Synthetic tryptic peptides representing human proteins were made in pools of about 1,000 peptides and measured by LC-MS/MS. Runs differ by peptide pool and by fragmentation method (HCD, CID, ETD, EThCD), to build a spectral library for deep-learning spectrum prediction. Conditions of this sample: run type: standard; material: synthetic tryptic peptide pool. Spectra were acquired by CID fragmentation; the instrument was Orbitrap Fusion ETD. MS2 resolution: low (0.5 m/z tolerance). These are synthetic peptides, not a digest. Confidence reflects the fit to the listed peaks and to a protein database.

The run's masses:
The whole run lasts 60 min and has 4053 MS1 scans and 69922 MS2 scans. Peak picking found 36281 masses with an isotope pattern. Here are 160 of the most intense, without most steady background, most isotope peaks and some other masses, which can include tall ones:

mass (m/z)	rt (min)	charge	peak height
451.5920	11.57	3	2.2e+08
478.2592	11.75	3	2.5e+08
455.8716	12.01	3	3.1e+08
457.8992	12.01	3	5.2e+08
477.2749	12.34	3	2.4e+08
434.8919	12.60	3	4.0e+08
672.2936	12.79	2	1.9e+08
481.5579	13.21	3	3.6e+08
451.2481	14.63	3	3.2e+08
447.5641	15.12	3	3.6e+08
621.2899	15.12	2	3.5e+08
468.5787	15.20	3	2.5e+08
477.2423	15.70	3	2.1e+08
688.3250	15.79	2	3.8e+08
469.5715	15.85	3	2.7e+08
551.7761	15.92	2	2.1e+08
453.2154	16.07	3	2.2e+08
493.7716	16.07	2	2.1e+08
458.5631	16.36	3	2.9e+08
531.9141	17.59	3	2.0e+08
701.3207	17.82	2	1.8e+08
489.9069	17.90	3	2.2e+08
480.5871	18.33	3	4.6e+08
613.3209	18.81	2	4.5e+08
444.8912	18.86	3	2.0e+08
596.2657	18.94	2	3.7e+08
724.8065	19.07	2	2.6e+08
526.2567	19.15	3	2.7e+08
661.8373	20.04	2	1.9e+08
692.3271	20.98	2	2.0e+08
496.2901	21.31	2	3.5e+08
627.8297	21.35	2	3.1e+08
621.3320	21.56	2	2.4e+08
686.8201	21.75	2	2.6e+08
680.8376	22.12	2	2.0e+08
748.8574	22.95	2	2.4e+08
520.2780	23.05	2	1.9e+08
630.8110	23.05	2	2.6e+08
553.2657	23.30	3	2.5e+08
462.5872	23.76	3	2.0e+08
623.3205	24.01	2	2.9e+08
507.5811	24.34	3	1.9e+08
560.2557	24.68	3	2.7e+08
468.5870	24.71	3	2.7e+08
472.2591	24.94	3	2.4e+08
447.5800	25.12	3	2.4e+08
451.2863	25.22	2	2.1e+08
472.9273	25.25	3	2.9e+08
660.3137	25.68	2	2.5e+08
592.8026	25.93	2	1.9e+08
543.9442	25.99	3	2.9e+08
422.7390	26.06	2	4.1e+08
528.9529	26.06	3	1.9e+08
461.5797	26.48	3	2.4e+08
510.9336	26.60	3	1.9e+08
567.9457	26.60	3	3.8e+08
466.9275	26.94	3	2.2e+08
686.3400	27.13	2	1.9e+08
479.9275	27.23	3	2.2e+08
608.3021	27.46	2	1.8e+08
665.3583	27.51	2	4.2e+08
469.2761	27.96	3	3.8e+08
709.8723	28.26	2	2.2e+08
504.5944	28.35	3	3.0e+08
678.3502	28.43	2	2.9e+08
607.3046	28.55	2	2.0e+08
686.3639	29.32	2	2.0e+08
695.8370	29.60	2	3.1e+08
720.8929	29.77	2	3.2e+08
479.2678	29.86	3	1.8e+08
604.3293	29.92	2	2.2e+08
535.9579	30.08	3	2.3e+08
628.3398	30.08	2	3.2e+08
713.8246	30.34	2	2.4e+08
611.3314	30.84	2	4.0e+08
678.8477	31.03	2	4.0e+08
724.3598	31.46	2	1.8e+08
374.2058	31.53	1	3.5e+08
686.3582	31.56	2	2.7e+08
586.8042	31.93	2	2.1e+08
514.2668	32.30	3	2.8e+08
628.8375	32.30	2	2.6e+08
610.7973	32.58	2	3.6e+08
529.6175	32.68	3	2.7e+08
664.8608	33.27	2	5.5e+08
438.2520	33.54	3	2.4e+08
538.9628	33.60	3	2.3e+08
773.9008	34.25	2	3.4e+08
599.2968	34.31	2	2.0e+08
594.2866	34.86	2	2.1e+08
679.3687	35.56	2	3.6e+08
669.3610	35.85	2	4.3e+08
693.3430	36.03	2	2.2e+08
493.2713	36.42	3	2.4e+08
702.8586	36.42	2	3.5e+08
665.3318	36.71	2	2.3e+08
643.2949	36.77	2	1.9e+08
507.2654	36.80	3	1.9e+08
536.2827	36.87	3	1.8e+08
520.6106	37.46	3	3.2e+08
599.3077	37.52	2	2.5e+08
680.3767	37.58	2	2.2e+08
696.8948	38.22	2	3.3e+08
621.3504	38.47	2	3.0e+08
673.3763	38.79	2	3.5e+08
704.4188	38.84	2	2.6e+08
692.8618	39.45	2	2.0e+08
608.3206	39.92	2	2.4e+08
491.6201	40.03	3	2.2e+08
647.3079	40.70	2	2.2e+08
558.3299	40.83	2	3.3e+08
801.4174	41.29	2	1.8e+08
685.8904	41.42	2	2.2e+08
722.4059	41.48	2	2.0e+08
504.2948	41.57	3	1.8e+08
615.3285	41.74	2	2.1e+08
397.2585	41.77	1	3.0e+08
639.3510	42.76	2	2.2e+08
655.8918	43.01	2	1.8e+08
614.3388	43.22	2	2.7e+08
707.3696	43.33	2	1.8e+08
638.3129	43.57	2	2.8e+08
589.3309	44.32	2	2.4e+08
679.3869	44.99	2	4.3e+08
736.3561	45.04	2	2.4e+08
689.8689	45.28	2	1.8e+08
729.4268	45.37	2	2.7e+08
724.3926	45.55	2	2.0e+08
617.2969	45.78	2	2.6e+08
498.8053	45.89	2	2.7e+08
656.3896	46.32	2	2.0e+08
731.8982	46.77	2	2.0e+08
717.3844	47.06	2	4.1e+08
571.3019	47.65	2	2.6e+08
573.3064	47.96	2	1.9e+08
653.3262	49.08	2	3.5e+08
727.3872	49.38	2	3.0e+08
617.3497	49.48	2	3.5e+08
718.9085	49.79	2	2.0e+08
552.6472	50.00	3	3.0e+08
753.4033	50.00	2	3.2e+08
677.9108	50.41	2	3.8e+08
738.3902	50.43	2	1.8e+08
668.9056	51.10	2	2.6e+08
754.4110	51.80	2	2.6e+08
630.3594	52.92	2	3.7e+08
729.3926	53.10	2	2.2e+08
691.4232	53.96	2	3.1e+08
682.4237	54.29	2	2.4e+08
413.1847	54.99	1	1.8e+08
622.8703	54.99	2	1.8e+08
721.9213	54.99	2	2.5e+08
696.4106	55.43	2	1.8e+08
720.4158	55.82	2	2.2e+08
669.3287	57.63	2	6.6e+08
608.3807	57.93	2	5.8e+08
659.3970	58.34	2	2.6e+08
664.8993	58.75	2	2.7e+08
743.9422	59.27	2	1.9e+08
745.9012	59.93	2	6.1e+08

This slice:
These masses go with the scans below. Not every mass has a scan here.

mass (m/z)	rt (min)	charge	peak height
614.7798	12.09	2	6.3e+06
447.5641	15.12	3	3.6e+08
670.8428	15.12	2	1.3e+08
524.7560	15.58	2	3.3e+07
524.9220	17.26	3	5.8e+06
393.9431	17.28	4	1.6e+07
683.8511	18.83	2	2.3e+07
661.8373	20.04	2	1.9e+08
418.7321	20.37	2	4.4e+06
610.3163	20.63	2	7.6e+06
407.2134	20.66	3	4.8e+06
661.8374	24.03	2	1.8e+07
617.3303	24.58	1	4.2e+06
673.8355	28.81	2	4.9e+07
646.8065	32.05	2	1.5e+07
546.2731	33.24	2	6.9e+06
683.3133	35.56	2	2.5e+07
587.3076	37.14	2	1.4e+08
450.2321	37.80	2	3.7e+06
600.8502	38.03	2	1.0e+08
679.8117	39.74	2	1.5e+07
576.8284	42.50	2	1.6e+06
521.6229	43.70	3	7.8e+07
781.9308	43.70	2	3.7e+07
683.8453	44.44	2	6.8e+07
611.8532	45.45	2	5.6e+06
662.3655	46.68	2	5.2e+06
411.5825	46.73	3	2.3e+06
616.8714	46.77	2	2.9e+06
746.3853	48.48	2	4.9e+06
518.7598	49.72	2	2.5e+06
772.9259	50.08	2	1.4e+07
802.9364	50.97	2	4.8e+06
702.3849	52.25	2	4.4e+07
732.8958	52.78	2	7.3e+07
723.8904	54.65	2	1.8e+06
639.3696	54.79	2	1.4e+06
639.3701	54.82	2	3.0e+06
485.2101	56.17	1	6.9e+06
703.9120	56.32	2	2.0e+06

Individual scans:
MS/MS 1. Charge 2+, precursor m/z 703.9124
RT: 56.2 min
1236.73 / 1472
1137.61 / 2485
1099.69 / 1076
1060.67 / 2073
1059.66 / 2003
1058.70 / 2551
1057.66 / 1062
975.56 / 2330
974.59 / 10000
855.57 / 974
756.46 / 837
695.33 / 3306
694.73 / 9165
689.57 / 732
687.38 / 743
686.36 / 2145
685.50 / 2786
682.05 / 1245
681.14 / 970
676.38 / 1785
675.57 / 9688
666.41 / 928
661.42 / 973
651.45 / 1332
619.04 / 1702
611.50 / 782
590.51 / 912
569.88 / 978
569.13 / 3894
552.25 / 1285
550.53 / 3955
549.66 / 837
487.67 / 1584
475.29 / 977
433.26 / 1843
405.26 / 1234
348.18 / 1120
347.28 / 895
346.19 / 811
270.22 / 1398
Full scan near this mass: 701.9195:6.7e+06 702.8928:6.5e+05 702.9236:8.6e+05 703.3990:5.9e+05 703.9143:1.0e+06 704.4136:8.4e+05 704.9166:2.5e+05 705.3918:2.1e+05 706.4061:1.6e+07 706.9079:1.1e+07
Top candidate: AVVYPILVEFTR [favoured, 80%]
Fragment assignments: b3 (270.22); a4 or y3-18 (405.26); b4 (433.26); y4 (552.25); y9^2 (569.13); y10^2 (619.04); y5 (651.45); parent-18^2 (694.73); b7 (756.46); b8 (855.57); y8 (974.59); y8+i (975.56); y9 (1137.61); y10 (1236.73)

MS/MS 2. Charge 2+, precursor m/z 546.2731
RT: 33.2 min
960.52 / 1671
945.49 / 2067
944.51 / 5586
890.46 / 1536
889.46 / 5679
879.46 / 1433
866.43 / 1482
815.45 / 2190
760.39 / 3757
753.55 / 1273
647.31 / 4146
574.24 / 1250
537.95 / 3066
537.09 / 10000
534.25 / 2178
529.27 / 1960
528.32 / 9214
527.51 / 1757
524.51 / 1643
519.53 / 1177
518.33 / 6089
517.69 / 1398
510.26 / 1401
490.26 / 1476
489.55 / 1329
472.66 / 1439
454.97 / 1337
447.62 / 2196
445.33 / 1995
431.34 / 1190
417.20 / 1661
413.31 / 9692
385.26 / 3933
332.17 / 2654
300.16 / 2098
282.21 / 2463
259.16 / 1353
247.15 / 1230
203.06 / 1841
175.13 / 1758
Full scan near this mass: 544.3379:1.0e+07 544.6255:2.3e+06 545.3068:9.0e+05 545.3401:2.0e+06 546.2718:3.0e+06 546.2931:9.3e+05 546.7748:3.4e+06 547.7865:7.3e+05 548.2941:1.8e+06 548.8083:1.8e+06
Top candidate: MAELEKLEE [secure, 99%]
Fragment assignments: a2 (175.13); b2 (203.06); y2-18 (259.16); b3 (332.17); a4 (417.20); b4 or y7^2 (445.33); y4 (518.33); parent-18^2 (537.09); b5 (574.24); y5 (647.31); y6 (760.39); b7 (815.45); y7 (889.46); y7+i (890.46); b8 (944.51); b8+i (945.49); y8 (960.52)

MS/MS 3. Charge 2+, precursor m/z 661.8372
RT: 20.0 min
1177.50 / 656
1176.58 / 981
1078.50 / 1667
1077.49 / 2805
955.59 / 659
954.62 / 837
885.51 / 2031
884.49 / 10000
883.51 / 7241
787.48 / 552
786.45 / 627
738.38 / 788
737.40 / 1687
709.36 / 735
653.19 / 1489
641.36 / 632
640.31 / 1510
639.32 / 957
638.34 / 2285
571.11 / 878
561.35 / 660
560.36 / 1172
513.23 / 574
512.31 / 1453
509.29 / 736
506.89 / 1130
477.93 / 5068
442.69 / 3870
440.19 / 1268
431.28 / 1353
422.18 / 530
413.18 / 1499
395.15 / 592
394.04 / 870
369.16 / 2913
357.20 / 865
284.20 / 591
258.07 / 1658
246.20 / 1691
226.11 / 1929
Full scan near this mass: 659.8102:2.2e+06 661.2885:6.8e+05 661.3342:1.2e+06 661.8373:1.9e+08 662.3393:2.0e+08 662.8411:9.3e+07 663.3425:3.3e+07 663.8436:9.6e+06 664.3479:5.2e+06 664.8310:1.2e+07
Top candidate: E(-h2o)AGEAPKPGEEVK [uncertain, 60%] or EAGE(-h2o)APKPGEEVK [outside chance, 25%]
Fragment assignments under the best match: y2 (246.20); y3-18 (357.20); b4 (369.16); y7^2 (394.04); b5-18 (422.18); b5 (440.19); y8^2 (442.69); y9^2 (477.93); a6 (509.29); y5 (561.35); y11^2 (571.11); y6-18 (640.31); y7 (786.45); y8 (883.51); y9 (954.62); b11 (1077.49); b11+i (1078.50); b12 (1176.58); b12+i (1177.50)

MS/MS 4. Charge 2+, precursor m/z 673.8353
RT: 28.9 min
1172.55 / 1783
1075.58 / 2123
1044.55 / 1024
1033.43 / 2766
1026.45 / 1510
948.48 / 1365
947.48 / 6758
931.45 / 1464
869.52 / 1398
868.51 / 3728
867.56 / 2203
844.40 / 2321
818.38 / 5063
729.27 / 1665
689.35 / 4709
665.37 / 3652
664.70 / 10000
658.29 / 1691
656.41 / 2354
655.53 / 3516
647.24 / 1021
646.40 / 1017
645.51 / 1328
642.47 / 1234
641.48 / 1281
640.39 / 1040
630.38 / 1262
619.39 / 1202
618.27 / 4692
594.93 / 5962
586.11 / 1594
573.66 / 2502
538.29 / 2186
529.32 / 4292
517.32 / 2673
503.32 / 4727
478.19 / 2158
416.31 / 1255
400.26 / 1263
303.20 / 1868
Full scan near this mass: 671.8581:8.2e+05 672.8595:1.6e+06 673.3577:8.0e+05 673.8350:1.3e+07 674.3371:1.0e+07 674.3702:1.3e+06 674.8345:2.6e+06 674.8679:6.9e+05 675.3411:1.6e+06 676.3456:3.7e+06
Top candidate: SALQEEADSIQR [secure, 99%]
Fragment assignments: y2 (303.20); b4 (400.26); y3 (416.31); y4 (503.32); b5 (529.32); y9^2 (538.29); y10^2 (594.93); y5 (618.27); y5+i (619.39); y11^2 or a6 (630.38); b6-18 (640.39); b6 (658.29); parent-18^2 (664.70); y6 (689.35); b7 (729.27); y7 (818.38); b8 (844.40); b9 (931.45); y8 (947.48); y8+i (948.48); b10-18 (1026.45); b10 (1044.55); y9 (1075.58); b11 (1172.55)

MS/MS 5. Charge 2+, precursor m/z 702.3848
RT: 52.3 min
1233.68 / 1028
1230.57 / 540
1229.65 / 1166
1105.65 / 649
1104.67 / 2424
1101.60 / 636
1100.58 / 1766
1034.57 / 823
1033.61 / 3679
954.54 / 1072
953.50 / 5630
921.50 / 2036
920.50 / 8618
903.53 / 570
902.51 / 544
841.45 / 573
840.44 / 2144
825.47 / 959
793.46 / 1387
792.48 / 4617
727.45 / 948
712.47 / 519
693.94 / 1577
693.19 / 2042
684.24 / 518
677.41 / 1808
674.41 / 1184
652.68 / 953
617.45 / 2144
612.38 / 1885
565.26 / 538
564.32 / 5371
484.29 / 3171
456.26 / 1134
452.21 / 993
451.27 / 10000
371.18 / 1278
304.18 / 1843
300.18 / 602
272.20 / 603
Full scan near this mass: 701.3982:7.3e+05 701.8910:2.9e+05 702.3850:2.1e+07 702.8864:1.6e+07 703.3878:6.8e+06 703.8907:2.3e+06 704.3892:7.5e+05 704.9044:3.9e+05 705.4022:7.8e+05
Top candidate: VAEALQDLLFER [secure, 99%]
Fragment assignments: a3 (272.20); b3 (300.18); y2 (304.18); b4 (371.18); y3 (451.27); y3+i (452.21); a5 (456.26); b5 (484.29); y4 (564.32); y4+i (565.26); b6 (612.38); y10^2 (617.45); y5 (677.41); parent-18^2 (693.19); b7 (727.45); y6 (792.48); y6+i (793.46); b8 (840.44); b8+i (841.45); y7-18 (902.51); y7-17 (903.53); y7 (920.50); y7+i (921.50); b9 (953.50); b9+i (954.54); y8 (1033.61); y8+i (1034.57); b10 (1100.58); b10+i (1101.60); y9 (1104.67); y9+i (1105.65); b11 (1229.65); b11+i (1230.57); y10 (1233.68)

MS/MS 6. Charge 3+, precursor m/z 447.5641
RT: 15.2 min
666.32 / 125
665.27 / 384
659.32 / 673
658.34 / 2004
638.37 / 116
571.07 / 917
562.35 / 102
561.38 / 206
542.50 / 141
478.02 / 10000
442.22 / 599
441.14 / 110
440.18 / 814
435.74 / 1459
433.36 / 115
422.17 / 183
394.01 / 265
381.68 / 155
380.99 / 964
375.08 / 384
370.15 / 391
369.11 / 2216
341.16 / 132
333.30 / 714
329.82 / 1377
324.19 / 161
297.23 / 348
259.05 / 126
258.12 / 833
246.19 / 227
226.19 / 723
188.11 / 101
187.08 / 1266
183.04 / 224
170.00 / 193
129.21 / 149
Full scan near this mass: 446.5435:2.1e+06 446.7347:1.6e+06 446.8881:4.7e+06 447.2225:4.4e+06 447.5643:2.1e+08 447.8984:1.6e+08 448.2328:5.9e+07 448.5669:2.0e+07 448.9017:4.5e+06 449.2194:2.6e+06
Top candidate: EAGEAPKPGEEVK [secure, 99%]
Fragment assignments: b2-18 (183.04); y2 (246.19); b3 (258.12); y6^2 (329.82); b7-18^2 (333.30); b4-18 (369.11); b4-18+i (370.15); y11^3 (380.99); y7^2 (394.01); b5-18 (440.18); b5-18+i (441.14); y8^2 (442.22); y9^2 (478.02); y5 (561.38); y5+i (562.35); y11^2 (571.07); y6 (658.34); y6+i (659.32); b7-18 (665.27)

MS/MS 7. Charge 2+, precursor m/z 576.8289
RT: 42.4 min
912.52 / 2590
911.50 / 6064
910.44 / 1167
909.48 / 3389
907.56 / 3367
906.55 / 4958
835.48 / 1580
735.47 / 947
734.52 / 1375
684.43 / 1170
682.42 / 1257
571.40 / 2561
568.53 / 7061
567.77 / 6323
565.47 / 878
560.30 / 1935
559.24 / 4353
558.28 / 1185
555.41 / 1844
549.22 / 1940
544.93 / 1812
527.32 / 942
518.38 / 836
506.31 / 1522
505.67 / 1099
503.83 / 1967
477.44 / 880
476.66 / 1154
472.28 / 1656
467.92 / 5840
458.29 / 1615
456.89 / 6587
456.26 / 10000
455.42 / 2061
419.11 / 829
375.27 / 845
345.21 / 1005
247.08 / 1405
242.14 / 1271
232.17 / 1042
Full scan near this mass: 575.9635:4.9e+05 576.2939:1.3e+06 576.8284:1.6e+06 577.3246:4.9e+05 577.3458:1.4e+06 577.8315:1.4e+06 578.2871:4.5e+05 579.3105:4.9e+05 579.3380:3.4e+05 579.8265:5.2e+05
Top candidate: VM(ox)ATYILLGR [secure, 99%]
Fragment assignments: y2 (232.17); b2 (247.08); y3 (345.21); b4 (419.11); y4 (458.29); y9^2 (527.32); parent-18^2 (567.77); y5 (571.40); y6 (734.52); y7 (835.48); y8 (906.55); y8+i (907.56)

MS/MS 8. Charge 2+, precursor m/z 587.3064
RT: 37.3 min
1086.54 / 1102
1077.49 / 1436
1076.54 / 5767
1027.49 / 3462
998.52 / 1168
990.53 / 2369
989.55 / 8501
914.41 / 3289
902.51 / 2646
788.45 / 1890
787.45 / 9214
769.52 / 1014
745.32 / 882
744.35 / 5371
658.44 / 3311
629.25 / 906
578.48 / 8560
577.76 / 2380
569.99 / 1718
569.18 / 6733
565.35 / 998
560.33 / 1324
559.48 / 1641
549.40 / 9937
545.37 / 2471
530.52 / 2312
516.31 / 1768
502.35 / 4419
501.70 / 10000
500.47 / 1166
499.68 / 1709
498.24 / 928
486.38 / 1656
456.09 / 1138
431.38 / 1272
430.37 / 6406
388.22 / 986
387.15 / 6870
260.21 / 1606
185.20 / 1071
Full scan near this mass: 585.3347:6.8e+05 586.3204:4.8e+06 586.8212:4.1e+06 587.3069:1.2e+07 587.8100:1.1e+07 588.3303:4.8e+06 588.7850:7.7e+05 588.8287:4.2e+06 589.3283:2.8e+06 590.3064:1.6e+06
Top candidate: PSSDELDGIIK [secure, 99%]
Fragment assignments: b2 (185.20); y2 (260.21); b4 (387.15); b4+i (388.22); y4 (430.37); y4+i (431.38); y9-18^2 (486.38); b5-18 (498.24); b5 (516.31); y5 (545.37); parent-18^2 (578.48); b6 (629.25); y6 (658.44); b7 (744.35); b7+i (745.32); y7-18 (769.52); y7 (787.45); y7+i (788.45); y8 (902.51); b9 (914.41); y9 (989.55); y9+i (990.53); b10 (1027.49); y10 (1076.54); y10+i (1077.49)

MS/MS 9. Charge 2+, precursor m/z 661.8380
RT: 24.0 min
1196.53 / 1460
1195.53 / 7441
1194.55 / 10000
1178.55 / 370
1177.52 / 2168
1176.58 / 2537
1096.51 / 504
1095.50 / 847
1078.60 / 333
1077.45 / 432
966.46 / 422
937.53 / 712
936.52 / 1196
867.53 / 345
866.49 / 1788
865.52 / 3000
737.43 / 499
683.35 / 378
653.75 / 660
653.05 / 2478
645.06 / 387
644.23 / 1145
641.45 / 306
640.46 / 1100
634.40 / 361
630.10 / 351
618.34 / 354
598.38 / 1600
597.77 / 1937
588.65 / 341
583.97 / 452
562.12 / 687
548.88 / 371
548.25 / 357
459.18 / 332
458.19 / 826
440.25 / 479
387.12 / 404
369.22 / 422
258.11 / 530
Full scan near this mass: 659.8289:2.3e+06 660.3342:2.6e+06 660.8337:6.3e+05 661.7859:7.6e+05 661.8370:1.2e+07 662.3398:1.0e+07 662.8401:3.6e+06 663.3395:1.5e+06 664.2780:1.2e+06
Top candidate: unidentified

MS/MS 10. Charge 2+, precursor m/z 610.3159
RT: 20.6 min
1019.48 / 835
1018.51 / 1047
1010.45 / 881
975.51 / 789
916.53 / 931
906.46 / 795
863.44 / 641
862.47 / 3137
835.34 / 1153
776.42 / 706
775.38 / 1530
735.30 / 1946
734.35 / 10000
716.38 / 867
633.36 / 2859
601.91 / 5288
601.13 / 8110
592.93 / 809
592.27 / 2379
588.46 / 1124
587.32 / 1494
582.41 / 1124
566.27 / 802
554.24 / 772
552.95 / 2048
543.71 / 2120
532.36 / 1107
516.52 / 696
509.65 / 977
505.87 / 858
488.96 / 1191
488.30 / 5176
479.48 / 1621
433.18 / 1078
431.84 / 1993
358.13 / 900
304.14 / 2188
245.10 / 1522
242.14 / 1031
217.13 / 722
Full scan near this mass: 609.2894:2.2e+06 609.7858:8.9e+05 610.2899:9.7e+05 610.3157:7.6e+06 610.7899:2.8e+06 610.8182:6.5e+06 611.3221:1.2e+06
Top candidate: DELKTTVEER [secure, 99%]
Fragment assignments: a2 (217.13); b2 (245.10); y2 (304.14); b3 (358.13); y7^2 (431.84); y3 (433.18); y8-18^2 (479.48); y8^2 (488.30); y4 (532.36); y9^2 (552.95); b5 (587.32); parent-18^2 (601.13); y5 (633.36); y6-18 (716.38); y6 (734.35); y6+i (735.30); y7 (862.47); y7+i (863.44); b8 (916.53); y8 (975.51)

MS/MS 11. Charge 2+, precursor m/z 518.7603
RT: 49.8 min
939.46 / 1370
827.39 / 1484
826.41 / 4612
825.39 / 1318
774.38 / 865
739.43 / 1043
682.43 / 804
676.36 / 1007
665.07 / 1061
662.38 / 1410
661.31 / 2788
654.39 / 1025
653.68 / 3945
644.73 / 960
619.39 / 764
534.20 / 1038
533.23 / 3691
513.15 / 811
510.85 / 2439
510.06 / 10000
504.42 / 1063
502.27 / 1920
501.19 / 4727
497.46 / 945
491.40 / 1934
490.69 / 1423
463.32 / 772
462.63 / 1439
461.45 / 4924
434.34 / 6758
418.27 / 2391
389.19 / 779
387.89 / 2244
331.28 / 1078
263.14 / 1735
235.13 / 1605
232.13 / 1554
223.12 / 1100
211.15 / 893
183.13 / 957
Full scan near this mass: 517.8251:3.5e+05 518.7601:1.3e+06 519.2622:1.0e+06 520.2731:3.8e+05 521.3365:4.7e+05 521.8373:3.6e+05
Top candidate: DFLKDGEGR [secure, 99%]
Fragment assignments: y2 (232.13); a2 (235.13); b2 (263.14); y6^2 (331.28); y7^2 (387.89); y4 (418.27); y8^2 (461.45); b4 (504.42); parent-18^2 (510.06); y5 (533.23); y5+i (534.20); b5 (619.39); y6 (661.31); y6+i (662.38); b6 (676.36); y7 (774.38)

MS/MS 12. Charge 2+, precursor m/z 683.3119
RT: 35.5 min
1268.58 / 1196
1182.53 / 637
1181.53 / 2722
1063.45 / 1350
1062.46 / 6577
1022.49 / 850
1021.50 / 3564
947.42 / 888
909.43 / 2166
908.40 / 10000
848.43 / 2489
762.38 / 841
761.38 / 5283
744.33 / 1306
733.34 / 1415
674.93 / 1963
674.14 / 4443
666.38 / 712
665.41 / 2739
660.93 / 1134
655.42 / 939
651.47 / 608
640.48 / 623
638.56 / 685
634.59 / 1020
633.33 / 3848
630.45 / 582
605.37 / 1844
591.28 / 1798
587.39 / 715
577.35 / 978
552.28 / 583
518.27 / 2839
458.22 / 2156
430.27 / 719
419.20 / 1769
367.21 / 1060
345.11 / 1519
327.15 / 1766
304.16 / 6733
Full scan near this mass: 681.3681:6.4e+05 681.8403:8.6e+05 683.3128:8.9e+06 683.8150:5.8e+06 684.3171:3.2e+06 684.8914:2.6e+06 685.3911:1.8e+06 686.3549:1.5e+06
Top candidate: PSC(cam)LFQDVDER [secure, 99%]
Fragment assignments: y2 (304.16); b3-18 (327.15); b3 (345.11); y3 (419.20); a4 (430.27); b4 (458.22); y4 (518.27); b5-18 (587.39); y9^2 (591.28); b5 (605.37); y5 (633.33); parent-18^2 (674.14); b6 (733.34); y6-17 (744.33); y6 (761.38); y6+i (762.38); b7 (848.43); y7 (908.40); y7+i (909.43); b8 (947.42); y8 (1021.50); y8+i (1022.49); b9 (1062.46); b9+i (1063.45); y9 (1181.53); y9+i (1182.53); y10 (1268.58)

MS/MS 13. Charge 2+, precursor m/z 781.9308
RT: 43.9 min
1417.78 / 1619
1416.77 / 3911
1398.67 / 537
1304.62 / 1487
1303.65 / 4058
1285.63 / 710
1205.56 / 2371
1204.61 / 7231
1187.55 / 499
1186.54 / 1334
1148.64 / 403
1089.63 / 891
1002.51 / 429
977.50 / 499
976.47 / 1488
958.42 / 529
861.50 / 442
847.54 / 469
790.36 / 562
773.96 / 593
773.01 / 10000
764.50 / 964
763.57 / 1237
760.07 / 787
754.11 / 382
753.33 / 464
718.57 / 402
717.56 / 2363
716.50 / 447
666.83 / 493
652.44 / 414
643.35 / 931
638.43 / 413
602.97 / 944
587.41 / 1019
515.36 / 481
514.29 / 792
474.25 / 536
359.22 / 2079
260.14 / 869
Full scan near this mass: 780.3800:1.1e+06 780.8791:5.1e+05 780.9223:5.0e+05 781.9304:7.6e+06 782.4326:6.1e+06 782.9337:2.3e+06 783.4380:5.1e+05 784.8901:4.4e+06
Top candidate: ETLAFREELDVLK [secure, 99%]
Fragment assignments: y2 (260.14); y3 (359.22); y4 (474.25); y5 (587.41); b10^2 (602.97); b11-18^2 (643.35); b11^2 (652.44); y11^2 (666.83); y6 (716.50); y12^2 (717.56); parent-18^2 (773.01); b7 (847.54); b8-18 (958.42); b8 (976.47); b8+i (977.50); b9 (1089.63); y9 (1148.64); b10-18 (1186.54); b10 (1204.61); b10+i (1205.56); b11-18 (1285.63); b11 (1303.65); b11+i (1304.62); b12-18 (1398.67); b12 (1416.77); b12+i (1417.78)

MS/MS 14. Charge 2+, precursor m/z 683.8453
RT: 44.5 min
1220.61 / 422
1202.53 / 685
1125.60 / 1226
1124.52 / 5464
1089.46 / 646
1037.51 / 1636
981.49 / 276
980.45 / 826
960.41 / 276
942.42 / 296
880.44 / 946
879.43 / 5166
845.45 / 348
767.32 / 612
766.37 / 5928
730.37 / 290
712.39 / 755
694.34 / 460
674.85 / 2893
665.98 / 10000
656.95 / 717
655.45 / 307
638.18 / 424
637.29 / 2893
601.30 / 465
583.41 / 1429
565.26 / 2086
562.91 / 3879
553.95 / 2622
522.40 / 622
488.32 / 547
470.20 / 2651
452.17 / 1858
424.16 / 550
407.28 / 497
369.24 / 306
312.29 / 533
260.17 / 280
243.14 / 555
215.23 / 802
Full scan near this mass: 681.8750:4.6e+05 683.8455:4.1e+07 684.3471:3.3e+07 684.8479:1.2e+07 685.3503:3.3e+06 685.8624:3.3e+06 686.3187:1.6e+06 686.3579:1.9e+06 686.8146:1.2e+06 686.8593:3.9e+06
Top candidate: EISGTLEDDFLK [secure, 99%]
Fragment assignments: a2 (215.23); y2 (260.17); b3-18 (312.29); b4-18 (369.24); y3 (407.28); b5-18 (470.20); b5 (488.32); y4 (522.40); y10-18^2 (553.95); y10^2 (562.91); b6-18 (583.41); b6 (601.30); y5 (637.29); y5+i (638.18); parent-18^2 (674.85); b7-18 (712.39); b7 (730.37); y6 (766.37); y6+i (767.32); b8 (845.45); y7 (879.43); y7+i (880.44); b9-18 (942.42); b9 (960.41); y8 (980.45); y8+i (981.49); y9 (1037.51); b10-18 (1089.46); y10 (1124.52); y10+i (1125.60); b11-18 (1202.53)

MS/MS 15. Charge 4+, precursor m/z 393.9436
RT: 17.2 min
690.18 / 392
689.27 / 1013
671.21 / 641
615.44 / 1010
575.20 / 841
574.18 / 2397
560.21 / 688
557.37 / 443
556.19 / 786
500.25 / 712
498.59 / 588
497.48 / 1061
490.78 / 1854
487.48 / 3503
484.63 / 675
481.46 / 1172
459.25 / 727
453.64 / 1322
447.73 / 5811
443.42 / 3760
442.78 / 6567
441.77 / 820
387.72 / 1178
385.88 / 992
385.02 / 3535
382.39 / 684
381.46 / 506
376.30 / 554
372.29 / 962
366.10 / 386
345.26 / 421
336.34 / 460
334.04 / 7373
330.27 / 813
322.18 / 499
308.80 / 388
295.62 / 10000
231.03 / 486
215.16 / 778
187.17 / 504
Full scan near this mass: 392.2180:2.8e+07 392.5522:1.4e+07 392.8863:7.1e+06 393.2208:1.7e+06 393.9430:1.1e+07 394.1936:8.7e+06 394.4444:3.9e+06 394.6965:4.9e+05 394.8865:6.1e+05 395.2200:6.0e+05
Top candidate: LTEDDDPQIHHPR [secure, 99%]
Fragment assignments: a2 (187.17); b2 (215.16); y7^3 (295.62); y5^2 (330.27); y8^3 (334.04); b6^2 (345.26); y9^3 (372.29); y7^2 (442.78); y11^3 (453.64); b4 (459.25); y12^3 (487.48); y8^2 (500.25); b5-18 (556.19); b5 (574.18); b5+i (575.20); y10^2 (615.44); b6 (689.27); b6+i (690.18)

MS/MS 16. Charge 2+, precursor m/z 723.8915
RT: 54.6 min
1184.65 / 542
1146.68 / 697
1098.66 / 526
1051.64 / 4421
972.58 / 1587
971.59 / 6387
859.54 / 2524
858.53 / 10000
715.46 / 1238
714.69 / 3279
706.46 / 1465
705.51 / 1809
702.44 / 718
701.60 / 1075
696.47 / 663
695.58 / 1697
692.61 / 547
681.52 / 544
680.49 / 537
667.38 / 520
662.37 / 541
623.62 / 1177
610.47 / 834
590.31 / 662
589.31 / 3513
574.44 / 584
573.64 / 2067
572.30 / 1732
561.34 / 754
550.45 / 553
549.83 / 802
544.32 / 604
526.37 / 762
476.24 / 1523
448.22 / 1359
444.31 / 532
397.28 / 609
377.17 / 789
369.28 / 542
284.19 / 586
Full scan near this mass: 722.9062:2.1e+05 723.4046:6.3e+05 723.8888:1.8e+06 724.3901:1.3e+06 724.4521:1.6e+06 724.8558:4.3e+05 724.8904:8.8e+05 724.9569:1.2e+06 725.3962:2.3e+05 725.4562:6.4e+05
Top candidate: FDNVLPVSLAFD(-h2o)K [outside chance, 30%] or FDNVLPVS(-h2o)LAFDK [outside chance, 10%]
Fragment assignments under the best match: b3 (377.17); y4-18 (444.31); a4 (448.22); b4 (476.24); a5 (561.34); b5-17 (572.30); b5 (589.31); b5+i (590.31); y6 (662.37); parent-18^2 (714.69); y8 (858.53); y8+i (859.54); y9 (971.59); y9+i (972.58); y11 (1184.65)

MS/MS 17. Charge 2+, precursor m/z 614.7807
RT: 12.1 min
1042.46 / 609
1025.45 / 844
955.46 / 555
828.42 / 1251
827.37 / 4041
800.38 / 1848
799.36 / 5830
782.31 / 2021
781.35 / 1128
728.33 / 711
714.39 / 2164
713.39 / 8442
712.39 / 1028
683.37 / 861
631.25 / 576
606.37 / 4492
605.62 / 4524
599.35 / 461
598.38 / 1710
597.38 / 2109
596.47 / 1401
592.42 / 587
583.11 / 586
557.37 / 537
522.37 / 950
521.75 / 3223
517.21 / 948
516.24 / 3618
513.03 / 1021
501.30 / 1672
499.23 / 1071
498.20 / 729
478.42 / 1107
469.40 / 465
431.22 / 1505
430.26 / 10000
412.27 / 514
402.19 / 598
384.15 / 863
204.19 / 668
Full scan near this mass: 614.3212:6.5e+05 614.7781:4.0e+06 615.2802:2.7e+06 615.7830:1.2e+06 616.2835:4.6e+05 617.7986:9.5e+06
Top candidate: ADSQNPDAPEGK [secure, 99%]
Fragment assignments: y2 (204.19); b4-18 (384.15); b4 (402.19); y4-18 (412.27); y4 (430.26); y4+i (431.22); y9-18^2 (469.40); y9^2 (478.42); b5-18 (498.20); b5-17 (499.23); y5 (501.30); b5 (516.24); b5+i (517.21); y10^2 (521.75); parent-18^2 (605.62); y7 (713.39); y7+i (714.39); b7 (728.33); b8-18 (781.35); b8-17 (782.31); b8 (799.36); b8+i (800.38); y8 (827.37); y8+i (828.42); y9 (955.46); b10 (1025.45); y10 (1042.46)

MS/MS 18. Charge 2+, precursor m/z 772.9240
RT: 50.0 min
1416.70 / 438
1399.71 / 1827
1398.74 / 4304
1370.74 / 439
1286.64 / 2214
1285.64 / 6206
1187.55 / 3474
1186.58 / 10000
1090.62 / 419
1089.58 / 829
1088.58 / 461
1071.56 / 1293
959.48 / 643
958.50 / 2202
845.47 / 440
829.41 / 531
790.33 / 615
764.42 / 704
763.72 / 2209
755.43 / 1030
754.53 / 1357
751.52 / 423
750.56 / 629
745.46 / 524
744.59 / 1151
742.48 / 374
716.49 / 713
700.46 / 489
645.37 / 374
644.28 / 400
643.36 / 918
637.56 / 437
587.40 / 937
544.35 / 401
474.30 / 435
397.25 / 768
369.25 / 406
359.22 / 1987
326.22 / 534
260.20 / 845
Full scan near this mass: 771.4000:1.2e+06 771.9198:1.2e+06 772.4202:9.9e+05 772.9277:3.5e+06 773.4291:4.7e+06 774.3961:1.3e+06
Top candidate: E(-h2o)TLAFREELDVLK [uncertain, 40%] or ET(-h2o)LAFREELDVLK [uncertain, 40%]
Fragment assignments under the best match: y2 (260.20); b3 (326.22); y3 (359.22); a4 (369.25); b4 (397.25); y4 (474.30); b5 (544.35); y5 (587.40); b11^2 (643.36); b6 (700.46); y6 (716.49); parent-18^2 (763.72); b7 (829.41); y7 (845.47); b8 (958.50); b8+i (959.48); b9 (1071.56); b10 (1186.58); b10+i (1187.55); b11 (1285.64); b11+i (1286.64); a12 (1370.74); b12 (1398.74); b12+i (1399.71); y12-17 (1416.70)

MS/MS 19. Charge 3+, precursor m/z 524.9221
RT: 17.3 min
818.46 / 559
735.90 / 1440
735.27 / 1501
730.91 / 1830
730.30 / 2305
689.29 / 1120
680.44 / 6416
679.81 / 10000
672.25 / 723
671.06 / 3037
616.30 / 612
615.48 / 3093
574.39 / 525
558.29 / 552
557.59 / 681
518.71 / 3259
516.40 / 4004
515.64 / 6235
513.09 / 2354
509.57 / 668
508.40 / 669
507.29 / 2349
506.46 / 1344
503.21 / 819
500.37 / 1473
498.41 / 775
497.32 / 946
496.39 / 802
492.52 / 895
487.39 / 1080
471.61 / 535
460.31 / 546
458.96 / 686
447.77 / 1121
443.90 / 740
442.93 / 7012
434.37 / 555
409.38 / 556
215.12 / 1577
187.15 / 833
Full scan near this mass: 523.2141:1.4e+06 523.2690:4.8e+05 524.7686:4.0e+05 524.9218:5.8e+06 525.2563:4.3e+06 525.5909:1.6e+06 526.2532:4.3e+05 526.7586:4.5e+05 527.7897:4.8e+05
Same neutral mass as scan 15, at another charge and at about the same time. Recurring here: scan 15's b2, b6, y7^2, y8^2, y10^2 and y12^3.
Top candidate: LTEDDDPQIHHPR [secure, 99%]
Fragment assignments: a2 (187.15); b2 (215.12); y3 (409.38); y7^2 (442.93); y12^3 (487.39); y8^2 (500.37); y10^2 (615.48); y11^2 (679.81); b6 (689.29); y12^2 (730.30)

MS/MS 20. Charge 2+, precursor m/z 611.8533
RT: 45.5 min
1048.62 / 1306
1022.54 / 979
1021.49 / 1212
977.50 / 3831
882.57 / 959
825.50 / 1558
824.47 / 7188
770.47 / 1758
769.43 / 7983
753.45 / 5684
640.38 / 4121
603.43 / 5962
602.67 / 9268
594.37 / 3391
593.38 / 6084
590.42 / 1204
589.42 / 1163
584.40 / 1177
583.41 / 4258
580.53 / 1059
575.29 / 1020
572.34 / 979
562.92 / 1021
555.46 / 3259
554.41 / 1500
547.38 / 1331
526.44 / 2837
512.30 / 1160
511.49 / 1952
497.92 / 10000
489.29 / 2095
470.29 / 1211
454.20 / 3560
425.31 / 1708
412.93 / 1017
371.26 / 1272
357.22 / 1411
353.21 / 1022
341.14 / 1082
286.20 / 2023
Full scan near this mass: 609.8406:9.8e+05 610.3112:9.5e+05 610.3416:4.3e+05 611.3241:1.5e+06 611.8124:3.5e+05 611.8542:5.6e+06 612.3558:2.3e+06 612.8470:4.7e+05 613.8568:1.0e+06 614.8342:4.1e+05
Top candidate: LDGLALNTHLR [secure, 99%]
Fragment assignments: b3 (286.20); a4 (371.26); y7^2 (412.93); y3 (425.31); b5 (470.29); y9^2 (497.92); y4 (526.44); y10^2 (555.46); b6 (583.41); b6+i (584.40); parent-18^2 (602.67); y5 (640.38); y6 (753.45); y7 (824.47); y7+i (825.50); b10 (1048.62)

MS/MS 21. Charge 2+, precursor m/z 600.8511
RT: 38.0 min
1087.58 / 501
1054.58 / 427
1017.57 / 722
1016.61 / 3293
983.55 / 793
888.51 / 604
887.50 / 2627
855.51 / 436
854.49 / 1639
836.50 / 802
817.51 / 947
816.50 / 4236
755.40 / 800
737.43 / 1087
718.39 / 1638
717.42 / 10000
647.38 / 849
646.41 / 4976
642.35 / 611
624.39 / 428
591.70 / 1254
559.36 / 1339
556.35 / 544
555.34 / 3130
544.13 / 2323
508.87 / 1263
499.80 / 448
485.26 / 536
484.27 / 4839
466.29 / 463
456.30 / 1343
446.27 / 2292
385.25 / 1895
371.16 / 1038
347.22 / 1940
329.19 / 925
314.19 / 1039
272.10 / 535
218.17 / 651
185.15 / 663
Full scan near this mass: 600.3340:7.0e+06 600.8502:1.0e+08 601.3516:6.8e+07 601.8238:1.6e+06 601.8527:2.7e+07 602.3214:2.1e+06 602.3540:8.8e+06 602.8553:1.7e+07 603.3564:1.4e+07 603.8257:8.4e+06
Top candidate: IAEAVASIVEAK [secure, 99%]
Fragment assignments: b2 (185.15); y2 (218.17); b3 (314.19); y3-18 (329.19); y3 (347.22); b4 (385.25); y4 (446.27); a5 (456.30); b5-18 (466.29); b5 (484.27); b5+i (485.26); y10-18^2 (499.80); y10^2 (508.87); b6 (555.34); b6+i (556.35); y5 (559.36); parent-18^2 (591.70); b7-18 (624.39); b7 (642.35); y6 (646.41); y6+i (647.38); y7 (717.42); y7+i (718.39); b8-18 (737.43); b8 (755.40); y8 (816.50); y8+i (817.51); b9-18 (836.50); b9 (854.49); b9+i (855.51); y9 (887.50); y9+i (888.51); b10 (983.55); y10 (1016.61); y10+i (1017.57); b11 (1054.58); y11 (1087.58)

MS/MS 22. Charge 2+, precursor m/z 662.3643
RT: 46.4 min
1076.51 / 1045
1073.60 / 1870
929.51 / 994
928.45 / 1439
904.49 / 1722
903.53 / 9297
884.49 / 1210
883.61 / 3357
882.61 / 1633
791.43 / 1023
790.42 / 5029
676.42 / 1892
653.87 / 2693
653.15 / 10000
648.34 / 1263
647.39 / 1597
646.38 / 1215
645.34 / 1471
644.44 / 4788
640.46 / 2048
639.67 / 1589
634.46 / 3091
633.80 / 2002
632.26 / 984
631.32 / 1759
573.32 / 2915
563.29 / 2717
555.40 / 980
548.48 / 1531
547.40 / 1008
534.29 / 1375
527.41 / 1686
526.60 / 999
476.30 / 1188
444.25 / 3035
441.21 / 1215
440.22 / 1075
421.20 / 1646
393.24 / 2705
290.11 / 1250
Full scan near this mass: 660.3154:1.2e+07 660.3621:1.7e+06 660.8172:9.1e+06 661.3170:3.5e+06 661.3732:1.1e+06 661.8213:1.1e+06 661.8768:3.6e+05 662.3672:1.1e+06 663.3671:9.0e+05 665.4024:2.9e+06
Top candidate: YSGILNLSDITK [secure, 99%]
Fragment assignments: b3-18 (290.11); a4 (393.24); b4 (421.20); y4 (476.30); b5 (534.29); y5 (563.29); b6-17 (631.32); parent-18^2 (653.15); y6 (676.42); y7 (790.42); y7+i (791.43); y8 (903.53); y8+i (904.49); y10 (1073.60); b10 (1076.51)

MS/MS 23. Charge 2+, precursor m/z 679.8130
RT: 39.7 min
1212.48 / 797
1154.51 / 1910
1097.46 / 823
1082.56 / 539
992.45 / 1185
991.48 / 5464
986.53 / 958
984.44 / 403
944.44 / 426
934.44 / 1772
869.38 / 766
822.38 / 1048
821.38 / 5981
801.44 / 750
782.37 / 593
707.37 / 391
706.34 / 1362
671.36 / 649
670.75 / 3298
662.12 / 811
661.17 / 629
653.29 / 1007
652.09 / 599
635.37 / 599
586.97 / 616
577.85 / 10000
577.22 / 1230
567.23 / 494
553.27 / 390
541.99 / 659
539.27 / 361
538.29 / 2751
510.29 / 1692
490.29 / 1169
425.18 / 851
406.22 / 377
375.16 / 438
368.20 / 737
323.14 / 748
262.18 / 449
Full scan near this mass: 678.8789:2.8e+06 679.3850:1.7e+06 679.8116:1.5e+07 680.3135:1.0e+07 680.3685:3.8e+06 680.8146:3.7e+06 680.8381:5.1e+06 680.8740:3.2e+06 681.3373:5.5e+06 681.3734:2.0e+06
Top candidate: GFYGLDESDLDK [secure, 99%]
Fragment assignments: y2 (262.18); b3 (368.20); y3 (375.16); b4 (425.18); y4 (490.29); a5 (510.29); b5 (538.29); b5+i (539.27); y5 (577.22); y10^2 (577.85); b6-18 (635.37); b6 (653.29); parent-18^2 (670.75); y6 (706.34); y6+i (707.37); b7 (782.37); y7 (821.38); y7+i (822.38); b8 (869.38); y8 (934.44); b9 (984.44); y9 (991.48); y9+i (992.45); b10 (1097.46); y10 (1154.51); b11 (1212.48)

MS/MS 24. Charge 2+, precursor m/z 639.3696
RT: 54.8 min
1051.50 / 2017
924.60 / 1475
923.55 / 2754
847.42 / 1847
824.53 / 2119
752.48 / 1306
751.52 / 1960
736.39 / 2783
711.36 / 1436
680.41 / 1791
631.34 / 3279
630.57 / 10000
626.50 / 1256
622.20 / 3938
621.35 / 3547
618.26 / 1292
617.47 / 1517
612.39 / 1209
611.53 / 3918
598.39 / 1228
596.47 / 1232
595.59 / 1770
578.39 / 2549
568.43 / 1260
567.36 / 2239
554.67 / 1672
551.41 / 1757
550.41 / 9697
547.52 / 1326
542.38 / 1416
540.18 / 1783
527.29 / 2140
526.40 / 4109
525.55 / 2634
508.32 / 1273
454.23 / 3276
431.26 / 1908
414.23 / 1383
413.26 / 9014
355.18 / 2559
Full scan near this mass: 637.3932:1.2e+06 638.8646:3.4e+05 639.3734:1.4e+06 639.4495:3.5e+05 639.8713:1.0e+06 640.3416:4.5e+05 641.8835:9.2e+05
Top candidate: GQDLLALIVAQH [secure, 98%]
Fragment assignments: y3 (355.18); b4 (414.23); y4 (454.23); b5 (527.29); y5 (567.36); b6 (598.39); parent-18^2 (630.57); y6 (680.41); b7 (711.36); y7 (751.52); b8 (824.53); b9 (923.55); b9+i (924.60)

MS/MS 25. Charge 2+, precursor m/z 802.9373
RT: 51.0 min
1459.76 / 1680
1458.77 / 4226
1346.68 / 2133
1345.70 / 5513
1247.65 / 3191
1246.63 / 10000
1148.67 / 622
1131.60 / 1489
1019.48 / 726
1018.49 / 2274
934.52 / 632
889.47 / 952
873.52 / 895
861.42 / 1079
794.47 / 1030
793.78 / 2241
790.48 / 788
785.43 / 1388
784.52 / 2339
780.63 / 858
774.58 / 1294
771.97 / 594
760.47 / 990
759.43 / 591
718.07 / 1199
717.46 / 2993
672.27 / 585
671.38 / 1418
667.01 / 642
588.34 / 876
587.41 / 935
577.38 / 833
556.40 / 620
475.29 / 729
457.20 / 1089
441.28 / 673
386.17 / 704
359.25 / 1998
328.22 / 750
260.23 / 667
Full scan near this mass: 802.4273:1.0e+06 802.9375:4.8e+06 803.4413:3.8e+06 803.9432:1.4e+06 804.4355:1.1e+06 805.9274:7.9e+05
Compared with scan 13, this peptide measures about 42.01 Da heavier. Recurring here: scan 13's y2, y3, y5, y9, y11^2 and y12^2. Shifted by that mass: scan 13's b7 to 889.47, b8 to 1018.49, b9 to 1131.60, b10 to 1246.63, b11 to 1345.70.
Top candidate: (ac)-ETLAFREELDVLK [probable, 90%]
Fragment assignments: y2 (260.23); y3 (359.25); b3 (386.17); b4 (457.20); y5 (587.41); y11^2 (667.01); y12^2 (717.46); b6 (760.47); parent-18^2 (793.78); b7 (889.47); b8 (1018.49); b8+i (1019.48); b9 (1131.60); y9 (1148.67); b10 (1246.63); b10+i (1247.65); b11 (1345.70); b11+i (1346.68); b12 (1458.77); b12+i (1459.76)

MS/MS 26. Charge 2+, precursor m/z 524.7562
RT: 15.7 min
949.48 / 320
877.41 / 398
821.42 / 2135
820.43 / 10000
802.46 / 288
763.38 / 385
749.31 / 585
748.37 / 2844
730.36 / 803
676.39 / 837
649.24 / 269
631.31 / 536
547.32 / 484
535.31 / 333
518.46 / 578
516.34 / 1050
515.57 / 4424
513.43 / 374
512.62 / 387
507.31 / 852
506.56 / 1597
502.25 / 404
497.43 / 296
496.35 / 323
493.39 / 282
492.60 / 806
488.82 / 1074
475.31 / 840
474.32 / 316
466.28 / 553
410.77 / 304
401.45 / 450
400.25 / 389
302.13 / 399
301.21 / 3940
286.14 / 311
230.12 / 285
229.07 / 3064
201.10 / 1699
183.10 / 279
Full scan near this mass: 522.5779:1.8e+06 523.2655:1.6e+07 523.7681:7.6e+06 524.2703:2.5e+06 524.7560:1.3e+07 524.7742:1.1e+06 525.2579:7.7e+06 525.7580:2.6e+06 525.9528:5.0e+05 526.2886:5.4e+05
Top candidate: VEGSEM(ox)VPGK [secure, 99%]
Fragment assignments: a2 (201.10); b2 (229.07); b3 (286.14); y3 (301.21); y4 (400.25); y8^2 (410.77); y9-18^2 (466.28); a5 (474.32); y9^2 (475.31); b5 (502.25); parent-18^2 (515.57); y5 (547.32); b6-18 (631.31); b6 (649.24); y6 (676.39); b7-18 (730.36); b7 (748.37); b7+i (749.31); y7 (763.38); y8-18 (802.46); y8 (820.43); y8+i (821.42); y9 (949.48)

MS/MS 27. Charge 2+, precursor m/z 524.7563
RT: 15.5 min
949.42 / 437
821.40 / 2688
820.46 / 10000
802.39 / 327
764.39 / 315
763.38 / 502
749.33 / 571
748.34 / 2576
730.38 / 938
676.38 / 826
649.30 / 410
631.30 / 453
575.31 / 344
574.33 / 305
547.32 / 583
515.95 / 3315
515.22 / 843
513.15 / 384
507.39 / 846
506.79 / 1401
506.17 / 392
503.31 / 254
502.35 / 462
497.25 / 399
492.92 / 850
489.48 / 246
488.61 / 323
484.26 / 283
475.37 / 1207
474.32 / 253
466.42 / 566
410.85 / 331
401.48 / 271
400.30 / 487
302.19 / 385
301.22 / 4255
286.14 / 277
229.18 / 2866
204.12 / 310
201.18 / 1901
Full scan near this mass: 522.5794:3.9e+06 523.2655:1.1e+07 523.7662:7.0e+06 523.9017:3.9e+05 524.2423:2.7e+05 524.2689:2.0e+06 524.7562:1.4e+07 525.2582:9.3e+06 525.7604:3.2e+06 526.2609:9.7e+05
The same precursor as scan 26 and at about the same time. The peaks in common include scan 26's y4, y5, y6, y7, y8, y8^2, y9 and y9^2.
Top candidate: VEGSEM(ox)VPGK [secure, 99%]
Fragment assignments: a2 (201.18); y2 (204.12); b2 (229.18); b3 (286.14); y3 (301.22); y4 (400.30); y8^2 (410.85); a5 (474.32); y9^2 (475.37); b5-18 (484.26); b5 (502.35); parent-18^2 (515.95); y5 (547.32); b6-18 (631.30); b6 (649.30); y6 (676.38); b7-18 (730.38); b7 (748.34); b7+i (749.33); y7 (763.38); y7+i (764.39); y8-18 (802.39); y8 (820.46); y8+i (821.40); y9 (949.42)

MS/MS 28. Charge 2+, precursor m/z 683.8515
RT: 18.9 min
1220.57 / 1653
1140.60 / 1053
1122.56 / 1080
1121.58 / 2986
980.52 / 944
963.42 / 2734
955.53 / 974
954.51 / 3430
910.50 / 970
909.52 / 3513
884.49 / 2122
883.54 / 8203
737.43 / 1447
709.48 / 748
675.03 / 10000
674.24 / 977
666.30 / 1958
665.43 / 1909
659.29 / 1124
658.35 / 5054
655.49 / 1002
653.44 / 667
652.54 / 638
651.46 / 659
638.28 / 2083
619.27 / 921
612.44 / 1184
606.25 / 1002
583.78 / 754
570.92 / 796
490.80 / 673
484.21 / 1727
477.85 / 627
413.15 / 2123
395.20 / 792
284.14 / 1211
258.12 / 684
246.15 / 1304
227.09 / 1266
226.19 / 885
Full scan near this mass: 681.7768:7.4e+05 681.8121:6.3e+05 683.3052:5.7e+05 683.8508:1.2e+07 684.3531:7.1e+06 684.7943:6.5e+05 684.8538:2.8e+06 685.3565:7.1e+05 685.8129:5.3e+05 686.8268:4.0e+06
Against scan 6, the neutral mass is about 26.02 Da heavier. Recurring here: that scan's y2, y6, y9^2 and y11^2. Moved by the same mass: that scan's b3 to 284.14.
Top candidate: (+26)-EAGEAPKPGEEVK [probable, 85%]
Fragment assignments: b2 (227.09); y2 (246.15); b3 (284.14); b4-18 (395.20); b4 (413.15); y9^2 (477.85); b5 (484.21); y11^2 (570.92); y12^2 (606.25); y6 (658.35); y6+i (659.29); parent-18^2 (675.03); b7 (709.48); y8 (883.54); y8+i (884.49); y9 (954.51); y9+i (955.53); b11 (1121.58); y11 (1140.60); b12 (1220.57)

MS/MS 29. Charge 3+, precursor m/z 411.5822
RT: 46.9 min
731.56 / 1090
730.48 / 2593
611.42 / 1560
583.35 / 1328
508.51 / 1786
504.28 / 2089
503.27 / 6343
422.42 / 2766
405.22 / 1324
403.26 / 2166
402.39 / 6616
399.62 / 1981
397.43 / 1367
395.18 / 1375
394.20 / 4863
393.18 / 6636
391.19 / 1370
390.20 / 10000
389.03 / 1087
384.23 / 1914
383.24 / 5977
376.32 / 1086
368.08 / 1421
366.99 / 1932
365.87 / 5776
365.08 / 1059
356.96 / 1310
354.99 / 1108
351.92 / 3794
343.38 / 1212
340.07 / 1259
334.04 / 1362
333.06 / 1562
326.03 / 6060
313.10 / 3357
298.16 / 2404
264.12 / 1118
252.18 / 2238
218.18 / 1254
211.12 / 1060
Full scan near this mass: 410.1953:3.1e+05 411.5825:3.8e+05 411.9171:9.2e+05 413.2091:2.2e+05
Top candidate: LYLIGLGLGDAK [probable, 90%]
Fragment assignments: y2 (218.18); y5^2 or b4^2 (252.18); y3 (333.06); y8^2 or b7^2 (365.87); y4 or b3 (390.20); y9^2 or b8^2 (422.42); y5 or b4 (503.27); b10^2 (508.51); b7 or y8 (730.48)

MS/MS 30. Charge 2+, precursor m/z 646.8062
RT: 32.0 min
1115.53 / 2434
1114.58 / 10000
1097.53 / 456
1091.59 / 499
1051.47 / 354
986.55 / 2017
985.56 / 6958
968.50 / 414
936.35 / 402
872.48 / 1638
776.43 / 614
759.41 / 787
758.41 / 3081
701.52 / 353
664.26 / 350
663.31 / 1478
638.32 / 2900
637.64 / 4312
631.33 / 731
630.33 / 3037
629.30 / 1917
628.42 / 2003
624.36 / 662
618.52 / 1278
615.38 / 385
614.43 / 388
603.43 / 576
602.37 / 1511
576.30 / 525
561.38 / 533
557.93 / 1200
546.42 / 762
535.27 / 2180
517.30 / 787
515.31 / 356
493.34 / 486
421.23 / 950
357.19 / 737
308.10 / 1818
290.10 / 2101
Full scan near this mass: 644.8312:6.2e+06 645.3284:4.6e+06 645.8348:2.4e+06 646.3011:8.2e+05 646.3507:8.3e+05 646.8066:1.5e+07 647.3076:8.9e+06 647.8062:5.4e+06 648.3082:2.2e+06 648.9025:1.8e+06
Top candidate: KLDC(cam)IQNLEC(cam) [secure, 99%]
Fragment assignments: y2-18 (290.10); y2 (308.10); b3 (357.19); y3 (421.23); b8^2 (493.34); b4 (517.30); y4 (535.27); b9^2 (557.93); a5 (602.37); b5 (630.33); b5+i (631.33); parent-18^2 (637.64); y5 (663.31); y5+i (664.26); b6 (758.41); y6 (776.43); b7 (872.48); y7 (936.35); b8-17 (968.50); b8 (985.56); b8+i (986.55); y8 (1051.47); b9-17 (1097.53); b9 (1114.58); b9+i (1115.53)

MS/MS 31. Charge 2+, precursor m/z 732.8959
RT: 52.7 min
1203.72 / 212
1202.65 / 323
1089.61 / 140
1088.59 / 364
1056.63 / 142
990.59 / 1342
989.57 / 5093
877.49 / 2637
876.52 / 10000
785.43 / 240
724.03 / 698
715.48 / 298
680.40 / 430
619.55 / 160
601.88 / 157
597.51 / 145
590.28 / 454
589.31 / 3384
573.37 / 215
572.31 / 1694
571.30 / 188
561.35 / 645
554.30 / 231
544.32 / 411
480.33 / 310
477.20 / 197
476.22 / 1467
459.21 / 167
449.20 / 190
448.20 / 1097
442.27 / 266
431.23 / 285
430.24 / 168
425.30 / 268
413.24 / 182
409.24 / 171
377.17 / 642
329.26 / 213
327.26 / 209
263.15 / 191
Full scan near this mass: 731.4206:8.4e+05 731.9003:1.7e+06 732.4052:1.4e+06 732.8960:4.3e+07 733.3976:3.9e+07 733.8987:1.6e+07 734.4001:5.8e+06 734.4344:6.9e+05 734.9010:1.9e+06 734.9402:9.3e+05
Top candidate: FDNVLPVSLAFDK [secure, 99%]
Fragment assignments: b2 (263.15); b3 (377.17); y3 (409.24); a4 (448.20); b4-17 (459.21); b4 (476.22); b4+i (477.20); y4 (480.33); a5 (561.35); b5-18 (571.30); b5-17 (572.31); b5-17+i (573.37); b5 (589.31); b5+i (590.28); y6 (680.40); parent-18^2 (724.03); b7 (785.43); y8 (876.52); y8+i (877.49); y9 (989.57); y9+i (990.59); b10 (1056.63); y10 (1088.59); y10+i (1089.61); y11 (1202.65)

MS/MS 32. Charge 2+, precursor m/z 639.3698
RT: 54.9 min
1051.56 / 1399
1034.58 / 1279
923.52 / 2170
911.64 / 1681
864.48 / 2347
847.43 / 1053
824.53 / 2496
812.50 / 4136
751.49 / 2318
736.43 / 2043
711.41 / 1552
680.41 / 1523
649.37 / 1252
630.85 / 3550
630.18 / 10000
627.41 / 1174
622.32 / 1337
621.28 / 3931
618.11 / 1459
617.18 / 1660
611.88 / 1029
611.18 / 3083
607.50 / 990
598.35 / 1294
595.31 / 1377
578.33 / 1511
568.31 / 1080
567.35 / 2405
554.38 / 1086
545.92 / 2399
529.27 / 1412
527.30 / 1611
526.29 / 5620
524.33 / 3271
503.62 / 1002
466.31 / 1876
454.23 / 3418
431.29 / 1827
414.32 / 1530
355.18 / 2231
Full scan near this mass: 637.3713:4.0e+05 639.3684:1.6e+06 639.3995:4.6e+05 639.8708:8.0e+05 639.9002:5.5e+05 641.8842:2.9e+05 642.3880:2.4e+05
Same precursor as scan 24 and at about the same time. Recurring here: scan 24's b7, b8, b9, y3, y4, y5, y6 and y7.
Top candidate: GQDLLALIVAQH [secure, 98%]
Fragment assignments: y3 (355.18); b4 (414.32); y4 (454.23); b5 (527.30); y5 (567.35); y5+i (568.31); b6 (598.35); y11^2 (611.18); parent-18^2 (630.18); y6 (680.41); b7 (711.41); y7 (751.49); b8 (824.53); y8 (864.48); b9 (923.52)

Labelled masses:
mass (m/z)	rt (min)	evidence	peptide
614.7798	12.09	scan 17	ADSQNPDAPEGK
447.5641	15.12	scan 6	EAGEAPKPGEEVK
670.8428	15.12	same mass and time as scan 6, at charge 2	EAGEAPKPGEEVK
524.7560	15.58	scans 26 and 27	VEGSEM(ox)VPGK
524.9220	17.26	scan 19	LTEDDDPQIHHPR
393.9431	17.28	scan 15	LTEDDDPQIHHPR
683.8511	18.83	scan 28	(+26)-EAGEAPKPGEEVK
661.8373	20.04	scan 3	E(-h2o)AGEAPKPGEEVK (site uncertain)
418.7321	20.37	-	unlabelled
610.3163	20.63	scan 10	DELKTTVEER
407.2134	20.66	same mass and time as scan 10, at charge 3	DELKTTVEER
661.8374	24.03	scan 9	unlabelled
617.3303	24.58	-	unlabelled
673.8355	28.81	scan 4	SALQEEADSIQR
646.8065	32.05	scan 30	KLDC(cam)IQNLEC(cam)
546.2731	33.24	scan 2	MAELEKLEE
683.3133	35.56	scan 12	PSC(cam)LFQDVDER
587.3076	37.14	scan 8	PSSDELDGIIK
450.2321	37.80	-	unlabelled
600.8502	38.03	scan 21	IAEAVASIVEAK
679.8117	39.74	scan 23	GFYGLDESDLDK
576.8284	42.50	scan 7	VM(ox)ATYILLGR
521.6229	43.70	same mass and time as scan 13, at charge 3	ETLAFREELDVLK
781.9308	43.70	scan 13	ETLAFREELDVLK
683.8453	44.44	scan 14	EISGTLEDDFLK
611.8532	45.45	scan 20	LDGLALNTHLR
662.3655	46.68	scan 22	YSGILNLSDITK
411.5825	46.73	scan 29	LYLIGLGLGDAK
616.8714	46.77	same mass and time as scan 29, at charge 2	LYLIGLGLGDAK
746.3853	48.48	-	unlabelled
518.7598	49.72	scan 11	DFLKDGEGR
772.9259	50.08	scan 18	E(-h2o)TLAFREELDVLK (only a guess)
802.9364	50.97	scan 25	(ac)-ETLAFREELDVLK
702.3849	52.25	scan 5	VAEALQDLLFER
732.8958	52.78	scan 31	FDNVLPVSLAFDK
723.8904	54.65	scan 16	FDNVLPVSLAFD(-h2o)K (only a guess)
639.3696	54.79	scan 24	GQDLLALIVAQH
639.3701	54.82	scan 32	GQDLLALIVAQH
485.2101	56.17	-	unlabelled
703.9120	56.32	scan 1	AVVYPILVEFTR (uncertain)